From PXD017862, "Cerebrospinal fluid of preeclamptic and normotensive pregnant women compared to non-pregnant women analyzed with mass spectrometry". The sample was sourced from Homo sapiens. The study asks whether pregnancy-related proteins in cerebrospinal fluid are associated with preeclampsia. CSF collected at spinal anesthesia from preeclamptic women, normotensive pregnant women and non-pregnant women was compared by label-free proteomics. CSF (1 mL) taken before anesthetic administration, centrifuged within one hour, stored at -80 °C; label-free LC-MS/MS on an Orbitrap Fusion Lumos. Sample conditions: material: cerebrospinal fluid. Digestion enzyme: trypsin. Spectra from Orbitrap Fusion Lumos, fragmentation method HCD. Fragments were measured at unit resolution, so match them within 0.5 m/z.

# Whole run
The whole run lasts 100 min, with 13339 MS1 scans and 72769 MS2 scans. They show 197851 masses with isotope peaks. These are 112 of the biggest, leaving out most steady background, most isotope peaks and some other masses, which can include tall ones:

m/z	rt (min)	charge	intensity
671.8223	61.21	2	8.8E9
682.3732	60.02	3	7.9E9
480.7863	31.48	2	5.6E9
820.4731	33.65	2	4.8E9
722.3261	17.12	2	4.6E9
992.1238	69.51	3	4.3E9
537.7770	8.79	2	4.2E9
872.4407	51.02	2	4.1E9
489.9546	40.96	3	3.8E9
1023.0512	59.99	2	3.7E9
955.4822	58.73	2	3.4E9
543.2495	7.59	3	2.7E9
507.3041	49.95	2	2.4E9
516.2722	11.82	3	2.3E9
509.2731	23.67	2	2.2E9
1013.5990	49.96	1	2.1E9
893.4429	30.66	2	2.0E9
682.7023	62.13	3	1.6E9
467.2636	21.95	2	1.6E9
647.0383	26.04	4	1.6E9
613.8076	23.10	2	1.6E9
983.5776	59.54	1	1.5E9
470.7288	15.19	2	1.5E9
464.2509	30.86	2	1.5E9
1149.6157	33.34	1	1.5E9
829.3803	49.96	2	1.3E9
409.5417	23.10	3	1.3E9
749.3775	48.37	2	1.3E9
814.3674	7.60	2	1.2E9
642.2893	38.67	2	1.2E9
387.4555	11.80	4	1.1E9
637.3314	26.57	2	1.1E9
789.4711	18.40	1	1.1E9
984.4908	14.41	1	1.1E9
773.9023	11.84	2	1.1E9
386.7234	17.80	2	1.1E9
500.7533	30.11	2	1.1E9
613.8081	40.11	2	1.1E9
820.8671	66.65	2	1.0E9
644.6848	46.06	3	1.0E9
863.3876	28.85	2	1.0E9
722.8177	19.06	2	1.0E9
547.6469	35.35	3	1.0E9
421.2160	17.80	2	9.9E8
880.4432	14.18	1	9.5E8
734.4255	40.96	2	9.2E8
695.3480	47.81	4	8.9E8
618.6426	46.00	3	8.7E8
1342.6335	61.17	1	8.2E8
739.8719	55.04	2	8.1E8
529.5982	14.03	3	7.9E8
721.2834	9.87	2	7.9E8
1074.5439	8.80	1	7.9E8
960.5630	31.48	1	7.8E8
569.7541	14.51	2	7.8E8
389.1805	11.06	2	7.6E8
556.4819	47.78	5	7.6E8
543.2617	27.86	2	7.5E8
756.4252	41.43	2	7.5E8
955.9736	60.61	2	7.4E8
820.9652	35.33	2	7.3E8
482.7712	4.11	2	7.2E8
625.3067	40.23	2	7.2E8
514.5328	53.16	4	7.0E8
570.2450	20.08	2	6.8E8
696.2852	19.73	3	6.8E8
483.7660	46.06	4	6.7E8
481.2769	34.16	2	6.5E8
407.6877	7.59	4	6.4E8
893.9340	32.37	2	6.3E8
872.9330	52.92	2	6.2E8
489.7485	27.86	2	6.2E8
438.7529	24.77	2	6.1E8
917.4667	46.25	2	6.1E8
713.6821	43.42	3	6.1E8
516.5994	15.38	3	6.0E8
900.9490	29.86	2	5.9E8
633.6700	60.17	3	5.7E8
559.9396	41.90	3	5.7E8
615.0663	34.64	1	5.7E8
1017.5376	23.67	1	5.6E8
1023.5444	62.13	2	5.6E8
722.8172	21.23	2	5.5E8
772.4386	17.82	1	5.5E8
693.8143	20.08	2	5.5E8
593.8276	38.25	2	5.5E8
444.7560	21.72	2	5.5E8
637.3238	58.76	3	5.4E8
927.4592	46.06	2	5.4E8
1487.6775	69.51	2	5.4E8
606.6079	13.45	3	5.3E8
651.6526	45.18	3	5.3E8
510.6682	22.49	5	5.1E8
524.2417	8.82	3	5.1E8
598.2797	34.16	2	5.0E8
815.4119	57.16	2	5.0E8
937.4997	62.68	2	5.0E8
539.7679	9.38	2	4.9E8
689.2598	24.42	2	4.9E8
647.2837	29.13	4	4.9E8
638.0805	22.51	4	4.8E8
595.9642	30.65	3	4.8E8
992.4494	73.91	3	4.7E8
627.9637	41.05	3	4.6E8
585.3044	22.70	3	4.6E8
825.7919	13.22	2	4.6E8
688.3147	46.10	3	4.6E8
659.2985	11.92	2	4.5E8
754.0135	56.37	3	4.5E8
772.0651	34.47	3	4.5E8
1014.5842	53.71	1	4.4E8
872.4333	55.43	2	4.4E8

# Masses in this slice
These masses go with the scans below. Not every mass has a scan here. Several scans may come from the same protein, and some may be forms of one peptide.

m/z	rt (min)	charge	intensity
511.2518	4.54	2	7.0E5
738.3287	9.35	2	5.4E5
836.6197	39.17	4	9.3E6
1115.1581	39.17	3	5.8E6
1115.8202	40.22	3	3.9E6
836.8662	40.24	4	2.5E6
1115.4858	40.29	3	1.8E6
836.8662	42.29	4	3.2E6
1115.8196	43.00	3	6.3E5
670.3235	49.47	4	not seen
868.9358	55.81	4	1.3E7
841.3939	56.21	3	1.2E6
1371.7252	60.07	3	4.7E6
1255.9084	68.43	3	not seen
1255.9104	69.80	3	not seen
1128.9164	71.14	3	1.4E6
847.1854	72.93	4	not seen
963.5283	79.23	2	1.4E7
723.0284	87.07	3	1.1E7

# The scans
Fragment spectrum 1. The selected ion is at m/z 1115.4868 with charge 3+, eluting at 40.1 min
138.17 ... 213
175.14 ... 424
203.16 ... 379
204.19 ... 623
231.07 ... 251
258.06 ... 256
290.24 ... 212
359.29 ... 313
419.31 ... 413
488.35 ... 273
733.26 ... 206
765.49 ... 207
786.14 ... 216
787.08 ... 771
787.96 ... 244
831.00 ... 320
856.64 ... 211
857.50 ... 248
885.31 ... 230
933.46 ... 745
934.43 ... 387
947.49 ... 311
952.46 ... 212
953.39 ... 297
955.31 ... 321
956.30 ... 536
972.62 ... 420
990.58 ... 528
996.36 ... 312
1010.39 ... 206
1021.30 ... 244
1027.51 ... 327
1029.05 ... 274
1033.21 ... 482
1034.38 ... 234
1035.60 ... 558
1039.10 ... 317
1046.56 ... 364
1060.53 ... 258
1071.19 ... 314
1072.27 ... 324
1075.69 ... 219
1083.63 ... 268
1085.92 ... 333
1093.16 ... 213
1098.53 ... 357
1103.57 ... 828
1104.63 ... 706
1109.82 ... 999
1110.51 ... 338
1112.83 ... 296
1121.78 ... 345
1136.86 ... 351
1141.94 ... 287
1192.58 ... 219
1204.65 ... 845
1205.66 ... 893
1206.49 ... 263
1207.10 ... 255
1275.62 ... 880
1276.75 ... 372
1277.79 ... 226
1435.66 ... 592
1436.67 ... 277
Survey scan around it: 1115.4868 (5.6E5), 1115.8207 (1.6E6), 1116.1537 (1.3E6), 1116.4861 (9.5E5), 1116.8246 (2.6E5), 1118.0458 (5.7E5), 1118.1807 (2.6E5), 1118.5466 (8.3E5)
Identified fragments:
175.14,y1 +R
290.24,y2 +D
419.31,y3 +Q[Deamidated]
733.26,y6 +ANE
933.46,y8 +SL
1046.56,y9 +I
1103.57,y10 +G
1204.65,y11 +T
1275.62,y12 +A
1435.66,y13 +C[Carbamidomethyl]
787.08,y14²⁺ +H
972.62,y17²⁺ +EEL
1029.05,y18²⁺ +L
1093.16,y19²⁺ +Q
1136.86,y20²⁺ +S
953.39,y24³⁺
996.36,y25³⁺ +E
1039.10,y26³⁺ +Q
231.07,b2 +MV
359.29,b3 +Q
488.35,b4 +E
955.31,b15²⁺
1035.60,b16²⁺ +C[Carbamidomethyl]
1071.19,b17²⁺ +A
1121.78,b18²⁺ +T
203.16,a2
1112.83,b18-H2O²⁺ or b18-NH3²⁺
1109.82,precursor-H2O³⁺
934.43,y8 isotope
1104.63,y10 isotope
1276.75,y12 isotope
1436.67,y13 isotope
Likeliest peptide: MVQEQC[Carbamidomethyl]C[Carbamidomethyl]HSQLEELHC[Carbamidomethyl]ATGISLANEQ[Deamidated]DR
Assignment confidence: 90%
Close rivals: MVQEQC[Carbamidomethyl]C[Carbamidomethyl]HSQLEELHC[Carbamidomethyl]ATGISLAN[Deamidated]EQDR (confidence 10%)
Same sequence; the site is what is uncertain.

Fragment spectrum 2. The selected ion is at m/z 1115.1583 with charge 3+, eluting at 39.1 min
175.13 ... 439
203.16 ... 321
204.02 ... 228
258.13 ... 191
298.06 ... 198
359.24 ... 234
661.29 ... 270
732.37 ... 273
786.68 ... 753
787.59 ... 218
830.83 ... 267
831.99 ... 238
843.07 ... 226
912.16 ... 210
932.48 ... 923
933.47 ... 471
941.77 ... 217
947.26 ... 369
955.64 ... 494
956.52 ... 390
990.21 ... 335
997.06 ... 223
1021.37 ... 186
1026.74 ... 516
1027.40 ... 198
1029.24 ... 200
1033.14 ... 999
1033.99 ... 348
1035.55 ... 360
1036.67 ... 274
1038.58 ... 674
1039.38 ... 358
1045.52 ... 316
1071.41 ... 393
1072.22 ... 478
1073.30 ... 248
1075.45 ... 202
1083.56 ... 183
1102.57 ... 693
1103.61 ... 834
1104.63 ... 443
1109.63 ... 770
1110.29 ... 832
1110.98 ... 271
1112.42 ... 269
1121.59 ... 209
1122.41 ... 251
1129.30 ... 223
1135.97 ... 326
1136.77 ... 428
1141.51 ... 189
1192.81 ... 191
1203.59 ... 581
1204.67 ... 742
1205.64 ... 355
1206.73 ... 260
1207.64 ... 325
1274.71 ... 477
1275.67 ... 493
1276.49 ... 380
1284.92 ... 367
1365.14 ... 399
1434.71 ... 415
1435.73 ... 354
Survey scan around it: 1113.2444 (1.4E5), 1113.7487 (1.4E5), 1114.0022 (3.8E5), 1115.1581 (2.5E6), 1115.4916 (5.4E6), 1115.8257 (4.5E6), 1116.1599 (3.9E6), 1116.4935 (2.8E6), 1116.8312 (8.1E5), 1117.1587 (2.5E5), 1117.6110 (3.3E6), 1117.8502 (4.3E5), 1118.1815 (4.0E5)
Compared with scan 1, this peptide measures about 0.99 Da lighter. Shared peaks include that scan's b3, b15²⁺, b16²⁺, b18²⁺, y1 and y14²⁺.
Identified fragments:
175.13,y1 +R
661.29,y5
732.37,y6 +A
932.48,y8 +SL
1045.52,y9 +I
1102.57,y10 +G
1203.59,y11 +T
1274.71,y12 +A
1434.71,y13 +C[Carbamidomethyl]
786.68,y14²⁺ +H
843.07,y15²⁺ +L
1135.97,y20²⁺
1204.67,y21²⁺ +H
1284.92,y22²⁺ +C[Carbamidomethyl]
1038.58,y26³⁺
359.24,b3 +MVQ
830.83,b13²⁺
955.64,b15²⁺ +LH
1035.55,b16²⁺ +C[Carbamidomethyl]
1121.59,b18²⁺ +AT
1083.56,y19-H2O²⁺
1112.42,b18-H2O²⁺
203.16,a2
1071.41,b17²⁺ or y27³⁺
933.47,y8 isotope
1435.73,y13 isotope
Likeliest peptide: MVQEQC[Carbamidomethyl]C[Carbamidomethyl]HSQLEELHC[Carbamidomethyl]ATGISLANEQDR
Assignment confidence: 99%

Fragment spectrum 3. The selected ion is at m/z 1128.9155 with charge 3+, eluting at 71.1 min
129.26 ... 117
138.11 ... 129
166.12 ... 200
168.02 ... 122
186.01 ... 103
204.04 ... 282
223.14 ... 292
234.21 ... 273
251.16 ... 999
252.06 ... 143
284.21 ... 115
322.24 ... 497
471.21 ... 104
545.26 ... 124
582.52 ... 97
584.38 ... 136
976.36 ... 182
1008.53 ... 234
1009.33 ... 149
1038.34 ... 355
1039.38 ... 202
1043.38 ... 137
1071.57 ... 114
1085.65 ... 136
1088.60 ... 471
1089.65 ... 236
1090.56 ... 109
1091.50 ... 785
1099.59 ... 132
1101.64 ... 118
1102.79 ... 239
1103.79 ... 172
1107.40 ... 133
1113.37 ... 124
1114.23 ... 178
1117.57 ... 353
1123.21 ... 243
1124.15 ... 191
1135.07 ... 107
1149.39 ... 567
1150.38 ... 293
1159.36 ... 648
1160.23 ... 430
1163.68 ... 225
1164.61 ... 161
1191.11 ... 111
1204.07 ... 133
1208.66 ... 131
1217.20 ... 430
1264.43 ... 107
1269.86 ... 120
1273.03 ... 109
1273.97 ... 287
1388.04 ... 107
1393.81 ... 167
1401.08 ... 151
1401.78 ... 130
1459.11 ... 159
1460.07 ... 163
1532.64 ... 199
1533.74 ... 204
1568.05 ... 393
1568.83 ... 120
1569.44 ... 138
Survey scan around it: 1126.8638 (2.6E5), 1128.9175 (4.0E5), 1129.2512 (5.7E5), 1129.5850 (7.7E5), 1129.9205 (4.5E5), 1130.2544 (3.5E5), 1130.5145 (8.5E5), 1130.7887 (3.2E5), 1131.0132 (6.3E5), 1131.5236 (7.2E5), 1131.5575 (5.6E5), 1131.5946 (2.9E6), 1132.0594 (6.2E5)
Identified fragments:
166.12,y3²⁺ +VGR
1088.60,y10
1038.34,y19²⁺
1102.79,y20²⁺ +E
1159.36,y21²⁺ +L
1401.08,y25²⁺
1459.11,y26²⁺ +D
1532.64,y27²⁺ +F
1568.05,y28²⁺ +A
1091.50,y29³⁺ +H
251.16,b2 +LH
322.24,b3 +A
584.38,b5 +FD
1149.39,b20²⁺
1071.57,y10-NH3
1163.68,b10-H2O
223.14,a2 or y4²⁺
1123.21,precursor-H2O³⁺
1089.65,y10 isotope
Likeliest peptide: LHAFDQQLDLELRPDSSFLAPGFTLQNVGR
Assignment confidence: 90%

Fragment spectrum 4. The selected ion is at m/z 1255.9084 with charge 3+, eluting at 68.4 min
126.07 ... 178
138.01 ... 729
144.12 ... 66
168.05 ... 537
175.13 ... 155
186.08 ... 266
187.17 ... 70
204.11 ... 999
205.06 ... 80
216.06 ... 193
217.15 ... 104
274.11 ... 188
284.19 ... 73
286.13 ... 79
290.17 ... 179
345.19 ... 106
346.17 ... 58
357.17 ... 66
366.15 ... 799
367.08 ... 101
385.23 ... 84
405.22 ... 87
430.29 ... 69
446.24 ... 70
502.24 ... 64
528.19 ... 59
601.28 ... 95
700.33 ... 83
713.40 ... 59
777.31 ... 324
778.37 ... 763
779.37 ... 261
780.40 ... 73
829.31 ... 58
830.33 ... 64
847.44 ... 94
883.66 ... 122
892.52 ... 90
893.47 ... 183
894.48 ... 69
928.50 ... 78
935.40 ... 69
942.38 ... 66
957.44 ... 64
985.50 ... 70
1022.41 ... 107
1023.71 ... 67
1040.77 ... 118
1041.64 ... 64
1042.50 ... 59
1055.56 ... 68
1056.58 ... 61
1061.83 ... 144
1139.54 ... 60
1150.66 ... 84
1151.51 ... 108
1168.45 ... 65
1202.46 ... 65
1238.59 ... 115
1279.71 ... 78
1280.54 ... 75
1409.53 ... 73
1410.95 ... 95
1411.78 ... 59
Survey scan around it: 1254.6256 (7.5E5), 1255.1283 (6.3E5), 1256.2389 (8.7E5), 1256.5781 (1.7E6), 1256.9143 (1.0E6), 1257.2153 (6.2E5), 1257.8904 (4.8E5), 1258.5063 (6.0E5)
Identified fragments:
175.13,y1 +R
290.17,y2 +D
405.22,y3 +N[Deamidated]
778.37,y6 +PYL
893.47,y7 +D
1022.41,y8 +E
1150.66,y9 +Q
883.66,y14²⁺
1168.45,y19²⁺
1410.95,y24²⁺
216.06,b2 +SQ
345.19,b3 +E
446.24,b4 +T
366.15,b7²⁺ +GDL
601.28,b6-NH3
713.40,b7-H2O
829.31,b8-NH3
928.50,b9-NH3
985.50,b10-NH3
779.37,y6 isotope
894.48,y7 isotope
Likeliest peptide: SQETGDLDVGGLQETDKIIEVEEEQEDPYLN[Deamidated]DR via the M+1 peak
Assignment confidence: 50%
Close rivals: SQETGDLDVGGLQETDKIIEVEEEQ[Deamidated]EDPYLN[Deamidated]DR (confidence 20%); SQ[Deamidated]ETGDLDVGGLQETDKIIEVEEEQEDPYLN[Deamidated]DR (confidence 5%)

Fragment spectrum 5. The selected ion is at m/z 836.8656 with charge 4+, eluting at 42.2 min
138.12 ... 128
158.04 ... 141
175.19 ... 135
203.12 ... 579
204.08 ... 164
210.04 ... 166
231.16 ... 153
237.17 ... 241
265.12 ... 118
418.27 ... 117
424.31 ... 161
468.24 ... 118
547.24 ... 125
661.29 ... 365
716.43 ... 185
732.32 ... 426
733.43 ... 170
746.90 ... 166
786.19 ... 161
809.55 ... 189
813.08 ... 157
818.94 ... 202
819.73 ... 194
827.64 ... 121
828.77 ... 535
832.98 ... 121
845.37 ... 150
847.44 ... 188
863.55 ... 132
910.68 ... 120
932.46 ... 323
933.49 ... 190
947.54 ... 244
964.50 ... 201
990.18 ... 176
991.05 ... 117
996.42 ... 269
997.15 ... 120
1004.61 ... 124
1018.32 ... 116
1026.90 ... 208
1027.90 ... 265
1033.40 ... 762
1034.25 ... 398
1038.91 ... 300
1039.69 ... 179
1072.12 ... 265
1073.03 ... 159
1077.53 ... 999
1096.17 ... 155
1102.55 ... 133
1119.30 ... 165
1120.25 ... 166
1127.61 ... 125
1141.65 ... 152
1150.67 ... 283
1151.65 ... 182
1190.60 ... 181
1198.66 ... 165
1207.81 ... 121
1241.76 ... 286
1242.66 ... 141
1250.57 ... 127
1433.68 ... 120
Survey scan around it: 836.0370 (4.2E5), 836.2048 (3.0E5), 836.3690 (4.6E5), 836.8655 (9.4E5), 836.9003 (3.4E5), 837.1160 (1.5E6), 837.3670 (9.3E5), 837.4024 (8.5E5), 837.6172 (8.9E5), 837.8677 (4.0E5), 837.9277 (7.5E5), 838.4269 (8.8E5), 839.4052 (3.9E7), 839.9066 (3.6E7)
Identified fragments:
175.19,y1 +R
418.27,y3 +QD
547.24,y4 +E
661.29,y5 +N
732.32,y6 +A
845.37,y7 +L
932.46,y8 +S
1102.55,y10 +GI
996.42,y25³⁺
1038.91,y26³⁺ +Q
231.16,b2 +MV
1150.67,b19²⁺
1250.57,b21²⁺ +IS
158.04,y1-NH3
1026.90,b16-H2O²⁺
1141.65,b19-H2O²⁺
1241.76,b21-H2O²⁺
203.12,a2
733.43,y6 isotope
933.49,y8 isotope
Likeliest peptide: MVQEQ[Deamidated]C[Carbamidomethyl]C[Carbamidomethyl]HSQLEELHC[Carbamidomethyl]ATGISLANEQDR
Assignment confidence: 30%
Close rivals: MVQEQC[Carbamidomethyl]C[Carbamidomethyl]HSQ[Deamidated]LEELHC[Carbamidomethyl]ATGISLANEQDR (confidence 25%); MVQ[Deamidated]EQC[Carbamidomethyl]C[Carbamidomethyl]HSQLEELHC[Carbamidomethyl]ATGISLANEQDR (confidence 25%)
Same sequence; the site is what is uncertain.

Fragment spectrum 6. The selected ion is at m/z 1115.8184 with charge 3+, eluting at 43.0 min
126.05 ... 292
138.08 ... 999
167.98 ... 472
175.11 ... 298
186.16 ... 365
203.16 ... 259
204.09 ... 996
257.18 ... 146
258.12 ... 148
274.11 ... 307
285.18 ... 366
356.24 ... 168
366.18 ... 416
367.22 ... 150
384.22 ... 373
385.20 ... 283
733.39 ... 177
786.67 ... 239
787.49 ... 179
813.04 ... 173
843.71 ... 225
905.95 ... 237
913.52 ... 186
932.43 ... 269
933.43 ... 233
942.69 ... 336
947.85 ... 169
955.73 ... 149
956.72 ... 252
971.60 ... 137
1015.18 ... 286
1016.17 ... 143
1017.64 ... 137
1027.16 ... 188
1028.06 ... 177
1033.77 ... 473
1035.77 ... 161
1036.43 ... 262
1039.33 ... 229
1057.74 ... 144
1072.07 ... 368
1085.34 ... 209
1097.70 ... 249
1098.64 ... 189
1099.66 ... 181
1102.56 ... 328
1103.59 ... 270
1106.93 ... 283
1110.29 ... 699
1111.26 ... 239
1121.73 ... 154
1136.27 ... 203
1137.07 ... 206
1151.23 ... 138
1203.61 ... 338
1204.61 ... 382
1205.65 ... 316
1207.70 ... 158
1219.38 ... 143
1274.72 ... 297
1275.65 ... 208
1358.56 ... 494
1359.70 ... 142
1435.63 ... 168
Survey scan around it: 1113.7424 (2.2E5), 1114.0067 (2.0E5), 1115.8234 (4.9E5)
Identified fragments:
175.11,y1 +R
274.11,y4²⁺ +EQD
733.39,y6 +AN[Deamidated]
1204.61,y11
1435.63,y13 +C[Carbamidomethyl]A
843.71,y15²⁺ +LH
1072.07,y27³⁺
955.73,b15²⁺
1035.77,b16²⁺ +C[Carbamidomethyl]
1121.73,b18²⁺ +AT
1057.74,b27³⁺
203.16,a2
1205.65,y11 isotope
Likeliest peptide: MVQEQC[Carbamidomethyl]C[Carbamidomethyl]HSQLEELHC[Carbamidomethyl]ATGISLAN[Deamidated]EQDR via the M+1 peak
Assignment confidence: 50%
Close rivals: MVQEQC[Carbamidomethyl]C[Carbamidomethyl]HSQ[Deamidated]LEELHC[Carbamidomethyl]ATGISLANEQ[Deamidated]DR (confidence 20%); MVQEQC[Carbamidomethyl]C[Carbamidomethyl]HSQ[Deamidated]LEELHC[Carbamidomethyl]ATGISLAN[Deamidated]EQDR (confidence 10%)

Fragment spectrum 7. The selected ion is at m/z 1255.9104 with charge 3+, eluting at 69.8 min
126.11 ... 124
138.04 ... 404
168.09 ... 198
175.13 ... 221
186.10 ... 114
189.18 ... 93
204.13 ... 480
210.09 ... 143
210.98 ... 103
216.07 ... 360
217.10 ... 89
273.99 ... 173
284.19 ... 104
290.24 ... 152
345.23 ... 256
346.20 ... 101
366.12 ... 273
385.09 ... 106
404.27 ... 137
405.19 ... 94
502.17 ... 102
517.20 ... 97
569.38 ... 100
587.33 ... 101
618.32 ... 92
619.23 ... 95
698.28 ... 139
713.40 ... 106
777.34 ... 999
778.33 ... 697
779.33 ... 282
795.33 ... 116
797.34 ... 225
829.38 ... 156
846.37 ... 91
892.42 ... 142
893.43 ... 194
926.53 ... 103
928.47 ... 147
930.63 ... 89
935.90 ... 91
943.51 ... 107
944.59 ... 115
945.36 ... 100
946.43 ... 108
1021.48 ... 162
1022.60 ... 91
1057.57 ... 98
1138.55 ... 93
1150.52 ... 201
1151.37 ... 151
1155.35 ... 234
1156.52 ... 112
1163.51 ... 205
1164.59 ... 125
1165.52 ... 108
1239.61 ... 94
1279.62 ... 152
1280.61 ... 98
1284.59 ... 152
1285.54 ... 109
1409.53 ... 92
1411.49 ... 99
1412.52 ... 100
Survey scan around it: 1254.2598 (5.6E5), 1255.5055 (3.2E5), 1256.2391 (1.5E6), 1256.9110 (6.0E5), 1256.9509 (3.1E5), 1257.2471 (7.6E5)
Identified fragments:
175.13,y1 +R
290.24,y2 +D
404.27,y3 +N
517.20,y4 +L
777.34,y6 +PY
892.42,y7 +D
1021.48,y8 +E
1150.52,y9 +Q[Deamidated]
1279.62,y10 +E
216.07,b2 +SQ
345.23,b3 +E
618.32,b6 +TGD
846.37,b8 +LD
713.40,b7-H2O
829.38,b8-NH3
1022.60,y8 isotope
1151.37,y9 isotope
1280.61,y10 isotope
Likeliest peptide: SQETGDLDVGGLQETDKIIEVEEEQ[Deamidated]EDPYLNDR via the M+1 peak
Assignment confidence: 85%

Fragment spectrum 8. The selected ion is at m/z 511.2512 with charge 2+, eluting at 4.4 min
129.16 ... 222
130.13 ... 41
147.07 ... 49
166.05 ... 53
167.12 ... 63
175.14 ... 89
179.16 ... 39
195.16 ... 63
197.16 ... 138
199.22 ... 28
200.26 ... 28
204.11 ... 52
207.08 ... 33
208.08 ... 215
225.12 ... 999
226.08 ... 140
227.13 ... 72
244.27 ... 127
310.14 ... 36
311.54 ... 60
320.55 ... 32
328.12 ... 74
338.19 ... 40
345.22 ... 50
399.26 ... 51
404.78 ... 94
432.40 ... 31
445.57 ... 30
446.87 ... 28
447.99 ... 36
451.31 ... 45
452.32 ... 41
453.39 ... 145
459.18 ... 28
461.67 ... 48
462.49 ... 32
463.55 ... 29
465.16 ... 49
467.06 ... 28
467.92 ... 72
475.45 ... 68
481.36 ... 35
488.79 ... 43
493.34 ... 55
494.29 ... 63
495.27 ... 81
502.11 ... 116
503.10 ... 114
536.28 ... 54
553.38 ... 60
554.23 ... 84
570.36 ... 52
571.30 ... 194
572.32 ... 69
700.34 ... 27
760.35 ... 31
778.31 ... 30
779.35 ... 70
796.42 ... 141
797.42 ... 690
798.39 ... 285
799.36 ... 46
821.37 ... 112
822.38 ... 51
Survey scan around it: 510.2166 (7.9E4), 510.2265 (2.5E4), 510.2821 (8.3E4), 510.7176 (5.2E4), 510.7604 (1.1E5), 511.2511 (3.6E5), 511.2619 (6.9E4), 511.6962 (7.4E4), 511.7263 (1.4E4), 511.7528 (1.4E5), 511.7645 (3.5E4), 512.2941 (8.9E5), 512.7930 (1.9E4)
Identified fragments:
147.07,y1 +K
244.27,y2 +P
345.22,y3 +T
571.30,y5 +PQ[Deamidated]
700.34,y6 +E
797.42,y7 +P
225.12,b2 +SH
451.31,b4 +PE
778.31,b7 +PQ[Deamidated]T
129.16,y1-H2O
553.38,y5-H2O
554.23,y5-NH3
779.35,y7-H2O
207.08,b2-H2O
760.35,b7-H2O
197.16,a2
502.11,precursor-H2O²⁺
572.32,y5 isotope
798.39,y7 isotope
Likeliest peptide: SHPEPQ[Deamidated]TPK
Assignment confidence: 95%

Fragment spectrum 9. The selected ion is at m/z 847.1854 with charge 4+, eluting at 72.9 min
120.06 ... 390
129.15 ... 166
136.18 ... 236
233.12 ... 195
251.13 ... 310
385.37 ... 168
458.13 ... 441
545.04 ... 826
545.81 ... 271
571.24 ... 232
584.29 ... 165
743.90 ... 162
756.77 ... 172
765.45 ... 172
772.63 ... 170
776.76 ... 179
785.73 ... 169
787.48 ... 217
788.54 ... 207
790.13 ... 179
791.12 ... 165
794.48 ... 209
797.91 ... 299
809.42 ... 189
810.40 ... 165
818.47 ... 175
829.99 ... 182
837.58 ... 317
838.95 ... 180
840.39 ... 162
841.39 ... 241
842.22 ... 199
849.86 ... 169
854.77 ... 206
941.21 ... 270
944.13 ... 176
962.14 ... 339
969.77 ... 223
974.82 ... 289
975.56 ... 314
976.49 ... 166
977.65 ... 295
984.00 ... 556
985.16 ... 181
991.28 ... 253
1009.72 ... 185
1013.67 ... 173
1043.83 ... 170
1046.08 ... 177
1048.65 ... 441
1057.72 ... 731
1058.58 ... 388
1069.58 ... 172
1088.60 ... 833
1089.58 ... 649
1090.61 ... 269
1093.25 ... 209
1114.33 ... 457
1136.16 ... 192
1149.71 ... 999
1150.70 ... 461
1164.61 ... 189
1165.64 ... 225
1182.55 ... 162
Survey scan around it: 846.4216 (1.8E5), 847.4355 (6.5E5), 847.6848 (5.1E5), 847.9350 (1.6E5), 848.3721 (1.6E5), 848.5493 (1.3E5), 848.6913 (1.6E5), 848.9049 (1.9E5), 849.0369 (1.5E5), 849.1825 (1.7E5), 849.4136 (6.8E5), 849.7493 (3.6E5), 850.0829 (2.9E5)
Against scan 3, the neutral mass is about 0.99 Da heavier. The peaks in common include scan 3's b2, b5, b20²⁺ and y10.
Identified fragments:
787.48,y7
1088.60,y10 +PGF
545.04,y10²⁺
797.91,y15²⁺
1046.08,y28³⁺
251.13,b2 +LH
584.29,b5 +AFD
841.39,b7 +QQ[Deamidated]
1069.58,b9 +LD
1182.55,b10 +L
984.00,b17²⁺
1057.72,b18²⁺ +F
1114.33,b19²⁺ +L
1149.71,b20²⁺ +A
233.12,b2-H2O
1164.61,b10-H2O
1165.64,b10-NH3
1048.65,b18-H2O²⁺
120.06,F immonium
1089.58,y10 isotope
Likeliest peptide: LHAFDQQ[Deamidated]LDLELRPDSSFLAPGFTLQNVGR
Assignment confidence: 50%
Close rivals: LHAFDQ[Deamidated]QLDLELRPDSSFLAPGFTLQNVGR (confidence 45%)
Same sequence; the site is what is uncertain.

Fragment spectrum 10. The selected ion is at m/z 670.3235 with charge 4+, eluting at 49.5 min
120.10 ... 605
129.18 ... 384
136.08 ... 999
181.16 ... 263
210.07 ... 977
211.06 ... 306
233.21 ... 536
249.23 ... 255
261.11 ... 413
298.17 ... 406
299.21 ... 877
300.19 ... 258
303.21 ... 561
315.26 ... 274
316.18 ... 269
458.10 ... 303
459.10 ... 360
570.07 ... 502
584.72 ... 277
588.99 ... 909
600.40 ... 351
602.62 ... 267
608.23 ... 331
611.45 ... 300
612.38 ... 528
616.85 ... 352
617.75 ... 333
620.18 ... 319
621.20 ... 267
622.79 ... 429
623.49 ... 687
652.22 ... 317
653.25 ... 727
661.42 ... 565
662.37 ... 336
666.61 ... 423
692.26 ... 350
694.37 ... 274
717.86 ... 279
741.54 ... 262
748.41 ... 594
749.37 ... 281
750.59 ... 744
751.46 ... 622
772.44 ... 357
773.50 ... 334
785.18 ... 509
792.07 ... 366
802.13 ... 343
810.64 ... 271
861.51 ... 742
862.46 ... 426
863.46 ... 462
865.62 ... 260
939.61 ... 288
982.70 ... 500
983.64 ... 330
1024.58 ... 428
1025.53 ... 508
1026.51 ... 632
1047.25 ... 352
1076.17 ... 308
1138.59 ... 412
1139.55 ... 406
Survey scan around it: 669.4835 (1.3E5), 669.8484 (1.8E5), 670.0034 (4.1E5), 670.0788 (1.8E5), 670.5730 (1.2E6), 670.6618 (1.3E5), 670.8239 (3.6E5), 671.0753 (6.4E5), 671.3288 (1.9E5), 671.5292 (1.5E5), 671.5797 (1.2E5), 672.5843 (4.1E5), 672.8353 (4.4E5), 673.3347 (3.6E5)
Identified fragments:
303.21,y2 +KR
694.37,y5 +FQ[Deamidated]D
1138.59,y9
865.62,y14²⁺
982.70,y16²⁺ +SF
810.64,b13-H2O²⁺
299.21,a2
120.10,F immonium
136.08,Y immonium
Likeliest peptide: YYPYQSFQTPQHPSFLFQ[Deamidated]DKR
Assignment confidence: 95%

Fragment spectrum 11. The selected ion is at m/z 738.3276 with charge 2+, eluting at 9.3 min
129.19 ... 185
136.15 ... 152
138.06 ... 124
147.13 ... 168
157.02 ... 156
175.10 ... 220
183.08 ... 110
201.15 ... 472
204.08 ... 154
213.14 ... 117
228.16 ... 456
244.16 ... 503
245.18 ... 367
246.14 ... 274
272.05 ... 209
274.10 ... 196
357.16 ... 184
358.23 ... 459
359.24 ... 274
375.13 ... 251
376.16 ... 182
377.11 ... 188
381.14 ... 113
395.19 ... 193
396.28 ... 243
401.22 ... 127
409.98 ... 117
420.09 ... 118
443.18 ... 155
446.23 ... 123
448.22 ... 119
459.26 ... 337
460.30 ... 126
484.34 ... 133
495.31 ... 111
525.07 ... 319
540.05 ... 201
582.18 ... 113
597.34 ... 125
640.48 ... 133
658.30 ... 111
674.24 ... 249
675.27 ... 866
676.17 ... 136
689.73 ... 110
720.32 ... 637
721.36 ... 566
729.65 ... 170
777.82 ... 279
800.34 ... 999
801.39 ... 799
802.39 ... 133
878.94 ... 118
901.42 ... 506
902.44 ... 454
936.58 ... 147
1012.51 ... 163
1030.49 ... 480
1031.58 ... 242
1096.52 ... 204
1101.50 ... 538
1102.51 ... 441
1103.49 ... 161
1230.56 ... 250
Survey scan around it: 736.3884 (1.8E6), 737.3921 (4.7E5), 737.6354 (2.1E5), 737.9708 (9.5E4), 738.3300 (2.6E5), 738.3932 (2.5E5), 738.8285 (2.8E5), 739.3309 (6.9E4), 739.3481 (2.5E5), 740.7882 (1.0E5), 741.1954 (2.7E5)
Identified fragments:
359.24,y3 +PN[Deamidated]K
460.30,y4 +T
801.39,y7 +PED
401.22,y7²⁺
902.44,y8 +T
1030.49,y9 +Q
1101.50,y10 +A
1230.56,y11 +E
175.10,b2 +SS
246.14,b3 +A
375.13,b4 +E
446.23,b5 +A
675.27,b7 +QT
901.42,b9 +PE
129.19,y1-H2O
244.16,y2-H2O
1012.51,y9-H2O
157.02,b2-H2O
228.16,b3-H2O
357.16,b4-H2O
658.30,b7-NH3
147.13,y1 or a2
676.17,b7 isotope
802.39,y7 isotope
1031.58,y9 isotope
1102.51,y10 isotope
Likeliest peptide: SSAEAQTPEDTPN[Deamidated]K
Assignment confidence: 60%
Close rivals: SSAEAQ[Deamidated]TPEDTPNK (confidence 30%)
Same sequence; the site is what is uncertain.

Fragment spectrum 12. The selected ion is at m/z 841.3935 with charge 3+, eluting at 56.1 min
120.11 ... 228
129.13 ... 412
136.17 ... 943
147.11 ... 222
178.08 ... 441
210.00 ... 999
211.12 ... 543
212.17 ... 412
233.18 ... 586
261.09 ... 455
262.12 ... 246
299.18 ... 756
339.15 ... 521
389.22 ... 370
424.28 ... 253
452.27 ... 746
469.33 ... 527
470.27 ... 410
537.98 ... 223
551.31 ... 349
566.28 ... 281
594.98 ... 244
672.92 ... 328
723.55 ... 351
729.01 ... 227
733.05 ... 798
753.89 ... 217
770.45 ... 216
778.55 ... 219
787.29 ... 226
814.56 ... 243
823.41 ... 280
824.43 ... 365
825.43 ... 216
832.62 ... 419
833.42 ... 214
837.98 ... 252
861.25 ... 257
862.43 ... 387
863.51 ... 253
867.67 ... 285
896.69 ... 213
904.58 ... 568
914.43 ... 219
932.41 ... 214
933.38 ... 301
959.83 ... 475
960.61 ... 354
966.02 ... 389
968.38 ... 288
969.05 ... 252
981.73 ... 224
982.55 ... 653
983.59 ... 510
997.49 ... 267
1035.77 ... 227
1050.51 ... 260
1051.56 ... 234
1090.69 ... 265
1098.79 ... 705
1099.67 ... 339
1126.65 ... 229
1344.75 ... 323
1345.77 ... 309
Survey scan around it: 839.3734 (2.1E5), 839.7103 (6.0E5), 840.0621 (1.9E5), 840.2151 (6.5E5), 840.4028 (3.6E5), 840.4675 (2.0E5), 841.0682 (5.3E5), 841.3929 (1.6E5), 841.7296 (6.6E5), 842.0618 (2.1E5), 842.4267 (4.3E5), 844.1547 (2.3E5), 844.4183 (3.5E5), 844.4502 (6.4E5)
Against scan 10, this peptide measures about 156.11 Da lighter. Moved by the same mass, divided by the ion's charge: that scan's y2 to 147.11 (y1 here), y9 to 982.55 (y8 here), y16²⁺ to 904.58 (y15²⁺ here).
Identified fragments:
147.11,y1 +K
982.55,y8
1344.75,y11 +PQH
672.92,y11²⁺
723.55,y12²⁺ +T
861.25,y14²⁺ +FQ
904.58,y15²⁺ +S
968.38,y16²⁺ +Q
1098.79,y18²⁺ +PY
733.05,y18³⁺
424.28,b3 +YYP
129.13,y1-H2O
778.55,y13-H2O²⁺
932.41,b7-NH3
299.18,a2
787.29,y13²⁺ or y19³⁺
120.11,F immonium
136.17,Y immonium
983.59,y8 isotope
1345.77,y11 isotope
Likeliest peptide: YYPYQSFQTPQHPSFLFQ[Deamidated]DK
Assignment confidence: 95%

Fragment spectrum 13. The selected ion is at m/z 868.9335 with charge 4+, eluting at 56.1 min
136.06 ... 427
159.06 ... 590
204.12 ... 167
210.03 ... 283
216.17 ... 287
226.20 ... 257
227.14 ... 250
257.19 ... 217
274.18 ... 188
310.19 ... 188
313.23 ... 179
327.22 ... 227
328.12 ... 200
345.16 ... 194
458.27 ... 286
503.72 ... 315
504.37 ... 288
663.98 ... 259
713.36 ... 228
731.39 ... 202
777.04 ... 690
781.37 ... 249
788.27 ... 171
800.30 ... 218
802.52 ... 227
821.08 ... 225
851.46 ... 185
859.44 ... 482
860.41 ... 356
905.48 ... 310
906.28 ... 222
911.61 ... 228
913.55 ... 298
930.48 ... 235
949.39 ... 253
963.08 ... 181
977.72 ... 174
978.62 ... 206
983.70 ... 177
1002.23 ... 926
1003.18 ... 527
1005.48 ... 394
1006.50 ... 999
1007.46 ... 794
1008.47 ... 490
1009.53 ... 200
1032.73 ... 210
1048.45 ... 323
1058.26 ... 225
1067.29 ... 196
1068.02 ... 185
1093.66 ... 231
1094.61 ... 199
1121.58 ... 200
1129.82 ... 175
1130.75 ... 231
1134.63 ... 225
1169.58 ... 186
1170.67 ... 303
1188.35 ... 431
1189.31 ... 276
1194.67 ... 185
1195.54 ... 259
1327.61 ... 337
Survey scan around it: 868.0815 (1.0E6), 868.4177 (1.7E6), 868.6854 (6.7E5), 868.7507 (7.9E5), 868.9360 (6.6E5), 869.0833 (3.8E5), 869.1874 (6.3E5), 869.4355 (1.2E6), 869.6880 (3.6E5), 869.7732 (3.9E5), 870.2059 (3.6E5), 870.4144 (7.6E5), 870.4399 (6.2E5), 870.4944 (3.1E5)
Identified fragments:
204.12,y2 +GK
731.39,y7
802.52,y8 +A
859.44,y9 +G
930.48,y10 +A
1093.66,y11 +Y
1194.67,y12 +T
821.08,y16²⁺
1002.23,y19²⁺ +PQH
1188.35,y22²⁺ +DEQ
274.18,b2 +WS
913.55,y10-NH3
1121.58,y21-H2O²⁺
851.46,b8-H2O
1195.54,b11-NH3
713.36,y7-H2O or a7
1130.75,y21²⁺ or b20-H2O²⁺
136.06,Y immonium
159.06,W immonium
1094.61,y11 isotope
Likeliest peptide: WSGPLSLQEVDEQPQHPLHVTYAGAAVDELGK via the M+1 peak
Assignment confidence: 65%
Close rivals: WSGPLSLQ[Deamidated]EVDEQPQHPLHVTYAGAAVDELGK (confidence 5%); WSGPLSLQEVDEQPQ[Deamidated]HPLHVTYAGAAVDELGK (confidence 5%); WSGPLSLQEVDEQ[Deamidated]PQHPLHVTYAGAAVDELGK (confidence 5%)

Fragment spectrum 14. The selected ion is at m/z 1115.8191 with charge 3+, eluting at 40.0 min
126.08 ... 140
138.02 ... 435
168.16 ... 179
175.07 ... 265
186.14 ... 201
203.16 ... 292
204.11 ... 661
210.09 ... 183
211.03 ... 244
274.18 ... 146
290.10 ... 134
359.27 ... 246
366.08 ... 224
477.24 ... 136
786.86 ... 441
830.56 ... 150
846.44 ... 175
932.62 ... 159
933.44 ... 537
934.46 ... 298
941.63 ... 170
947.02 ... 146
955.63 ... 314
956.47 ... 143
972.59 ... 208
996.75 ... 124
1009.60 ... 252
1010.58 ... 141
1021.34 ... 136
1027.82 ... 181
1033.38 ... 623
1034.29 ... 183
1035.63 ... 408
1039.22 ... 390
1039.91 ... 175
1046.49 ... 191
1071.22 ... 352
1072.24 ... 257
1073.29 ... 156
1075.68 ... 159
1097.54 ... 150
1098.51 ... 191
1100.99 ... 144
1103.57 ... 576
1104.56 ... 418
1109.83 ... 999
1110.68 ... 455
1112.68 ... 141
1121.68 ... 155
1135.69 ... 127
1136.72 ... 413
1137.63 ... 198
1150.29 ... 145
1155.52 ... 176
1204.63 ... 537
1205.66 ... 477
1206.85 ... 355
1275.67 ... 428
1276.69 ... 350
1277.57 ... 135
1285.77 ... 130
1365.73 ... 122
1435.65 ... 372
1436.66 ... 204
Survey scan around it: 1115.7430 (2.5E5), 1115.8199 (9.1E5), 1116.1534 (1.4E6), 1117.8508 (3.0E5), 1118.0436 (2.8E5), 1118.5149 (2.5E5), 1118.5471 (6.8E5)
Identified fragments:
175.07,y1 +R
290.10,y2 +D
210.09,y3²⁺ +Q[Deamidated]
846.44,y7
933.44,y8 +S
1046.49,y9 +I
1103.57,y10 +G
1204.63,y11 +T
1275.67,y12 +A
1435.65,y13 +C[Carbamidomethyl]
786.86,y14²⁺ +H
972.59,y17²⁺ +EEL
1136.72,y20²⁺ +SQL
1039.22,y26³⁺
359.27,b3 +MVQ
830.56,b13²⁺
955.63,b15²⁺ +LH
1035.63,b16²⁺ +C[Carbamidomethyl]
1071.22,b17²⁺ +A
1121.68,b18²⁺ +T
1150.29,b19²⁺ +G
1112.68,b18-H2O²⁺
203.16,a2
1109.83,precursor-H2O³⁺
934.46,y8 isotope
1104.56,y10 isotope
1205.66,y11 isotope
1276.69,y12 isotope
1436.66,y13 isotope
Likeliest peptide: MVQEQC[Carbamidomethyl]C[Carbamidomethyl]HSQLEELHC[Carbamidomethyl]ATGISLANEQ[Deamidated]DR via the M+1 peak
Assignment confidence: 75%
Close rivals: MVQEQC[Carbamidomethyl]C[Carbamidomethyl]HSQ[Deamidated]LEELHC[Carbamidomethyl]ATGISLANEQ[Deamidated]DR (confidence 10%)
Either deamidation, or the instrument picked a heavier isotope.

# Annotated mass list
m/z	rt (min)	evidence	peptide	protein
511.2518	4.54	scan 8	SHPEPQ[Deamidated]TPK	TGOLN2
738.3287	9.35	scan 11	SSAEAQTPEDTPN[Deamidated]K (site uncertain)	TGOLN2
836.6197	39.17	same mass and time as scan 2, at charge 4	MVQEQC[Carbamidomethyl]C[Carbamidomethyl]HSQLEELHC[Carbamidomethyl]ATGISLANEQDR	FBLN1
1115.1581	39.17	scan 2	MVQEQC[Carbamidomethyl]C[Carbamidomethyl]HSQLEELHC[Carbamidomethyl]ATGISLANEQDR	FBLN1
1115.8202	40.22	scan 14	MVQEQC[Carbamidomethyl]C[Carbamidomethyl]HSQLEELHC[Carbamidomethyl]ATGISLANEQ[Deamidated]DR via the M+1 peak (uncertain)	FBLN1
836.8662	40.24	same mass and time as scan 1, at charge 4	MVQEQC[Carbamidomethyl]C[Carbamidomethyl]HSQLEELHC[Carbamidomethyl]ATGISLANEQ[Deamidated]DR (site uncertain)	FBLN1
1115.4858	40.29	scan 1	MVQEQC[Carbamidomethyl]C[Carbamidomethyl]HSQLEELHC[Carbamidomethyl]ATGISLANEQ[Deamidated]DR (site uncertain)	FBLN1
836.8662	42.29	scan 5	MVQEQ[Deamidated]C[Carbamidomethyl]C[Carbamidomethyl]HSQLEELHC[Carbamidomethyl]ATGISLANEQDR (only a guess)	FBLN1, if the peptide is right
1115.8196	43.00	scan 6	MVQEQC[Carbamidomethyl]C[Carbamidomethyl]HSQLEELHC[Carbamidomethyl]ATGISLAN[Deamidated]EQDR via the M+1 peak (uncertain)	FBLN1, if the peptide is right
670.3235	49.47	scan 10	YYPYQSFQTPQHPSFLFQ[Deamidated]DKR	LGALS3BP
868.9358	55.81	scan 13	WSGPLSLQEVDEQPQHPLHVTYAGAAVDELGK via the M+1 peak (modification uncertain)	PEBP1
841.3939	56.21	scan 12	YYPYQSFQTPQHPSFLFQ[Deamidated]DK	LGALS3BP
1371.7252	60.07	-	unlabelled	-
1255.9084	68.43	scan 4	SQETGDLDVGGLQETDKIIEVEEEQEDPYLN[Deamidated]DR via the M+1 peak (uncertain)	FBLN1, if the peptide is right
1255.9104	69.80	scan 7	SQETGDLDVGGLQETDKIIEVEEEQ[Deamidated]EDPYLNDR via the M+1 peak	FBLN1
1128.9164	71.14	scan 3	LHAFDQQLDLELRPDSSFLAPGFTLQNVGR	ADAMTS1
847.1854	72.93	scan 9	LHAFDQQ[Deamidated]LDLELRPDSSFLAPGFTLQNVGR (site uncertain)	ADAMTS1
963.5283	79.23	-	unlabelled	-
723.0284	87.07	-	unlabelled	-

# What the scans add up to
- Scans 1, 2, 7 and 14: 2 peptides of Fibulin-1 (FBLN1, P23142). These scans cover residues 63-90 and 147-179 of its 703 residues. Scans 4, 5 and 6 may belong here too.
- Scans 8 and 11: 2 peptides of Trans-Golgi network integral membrane protein 2 (TGOLN2, O43493). These scans cover residues 56-64 and 70-83 of its 437 residues.
- Scans 10 and 12: 2 peptides of Galectin-3-binding protein (LGALS3BP, Q08380). These scans cover residues 455-475 of its 585 residues.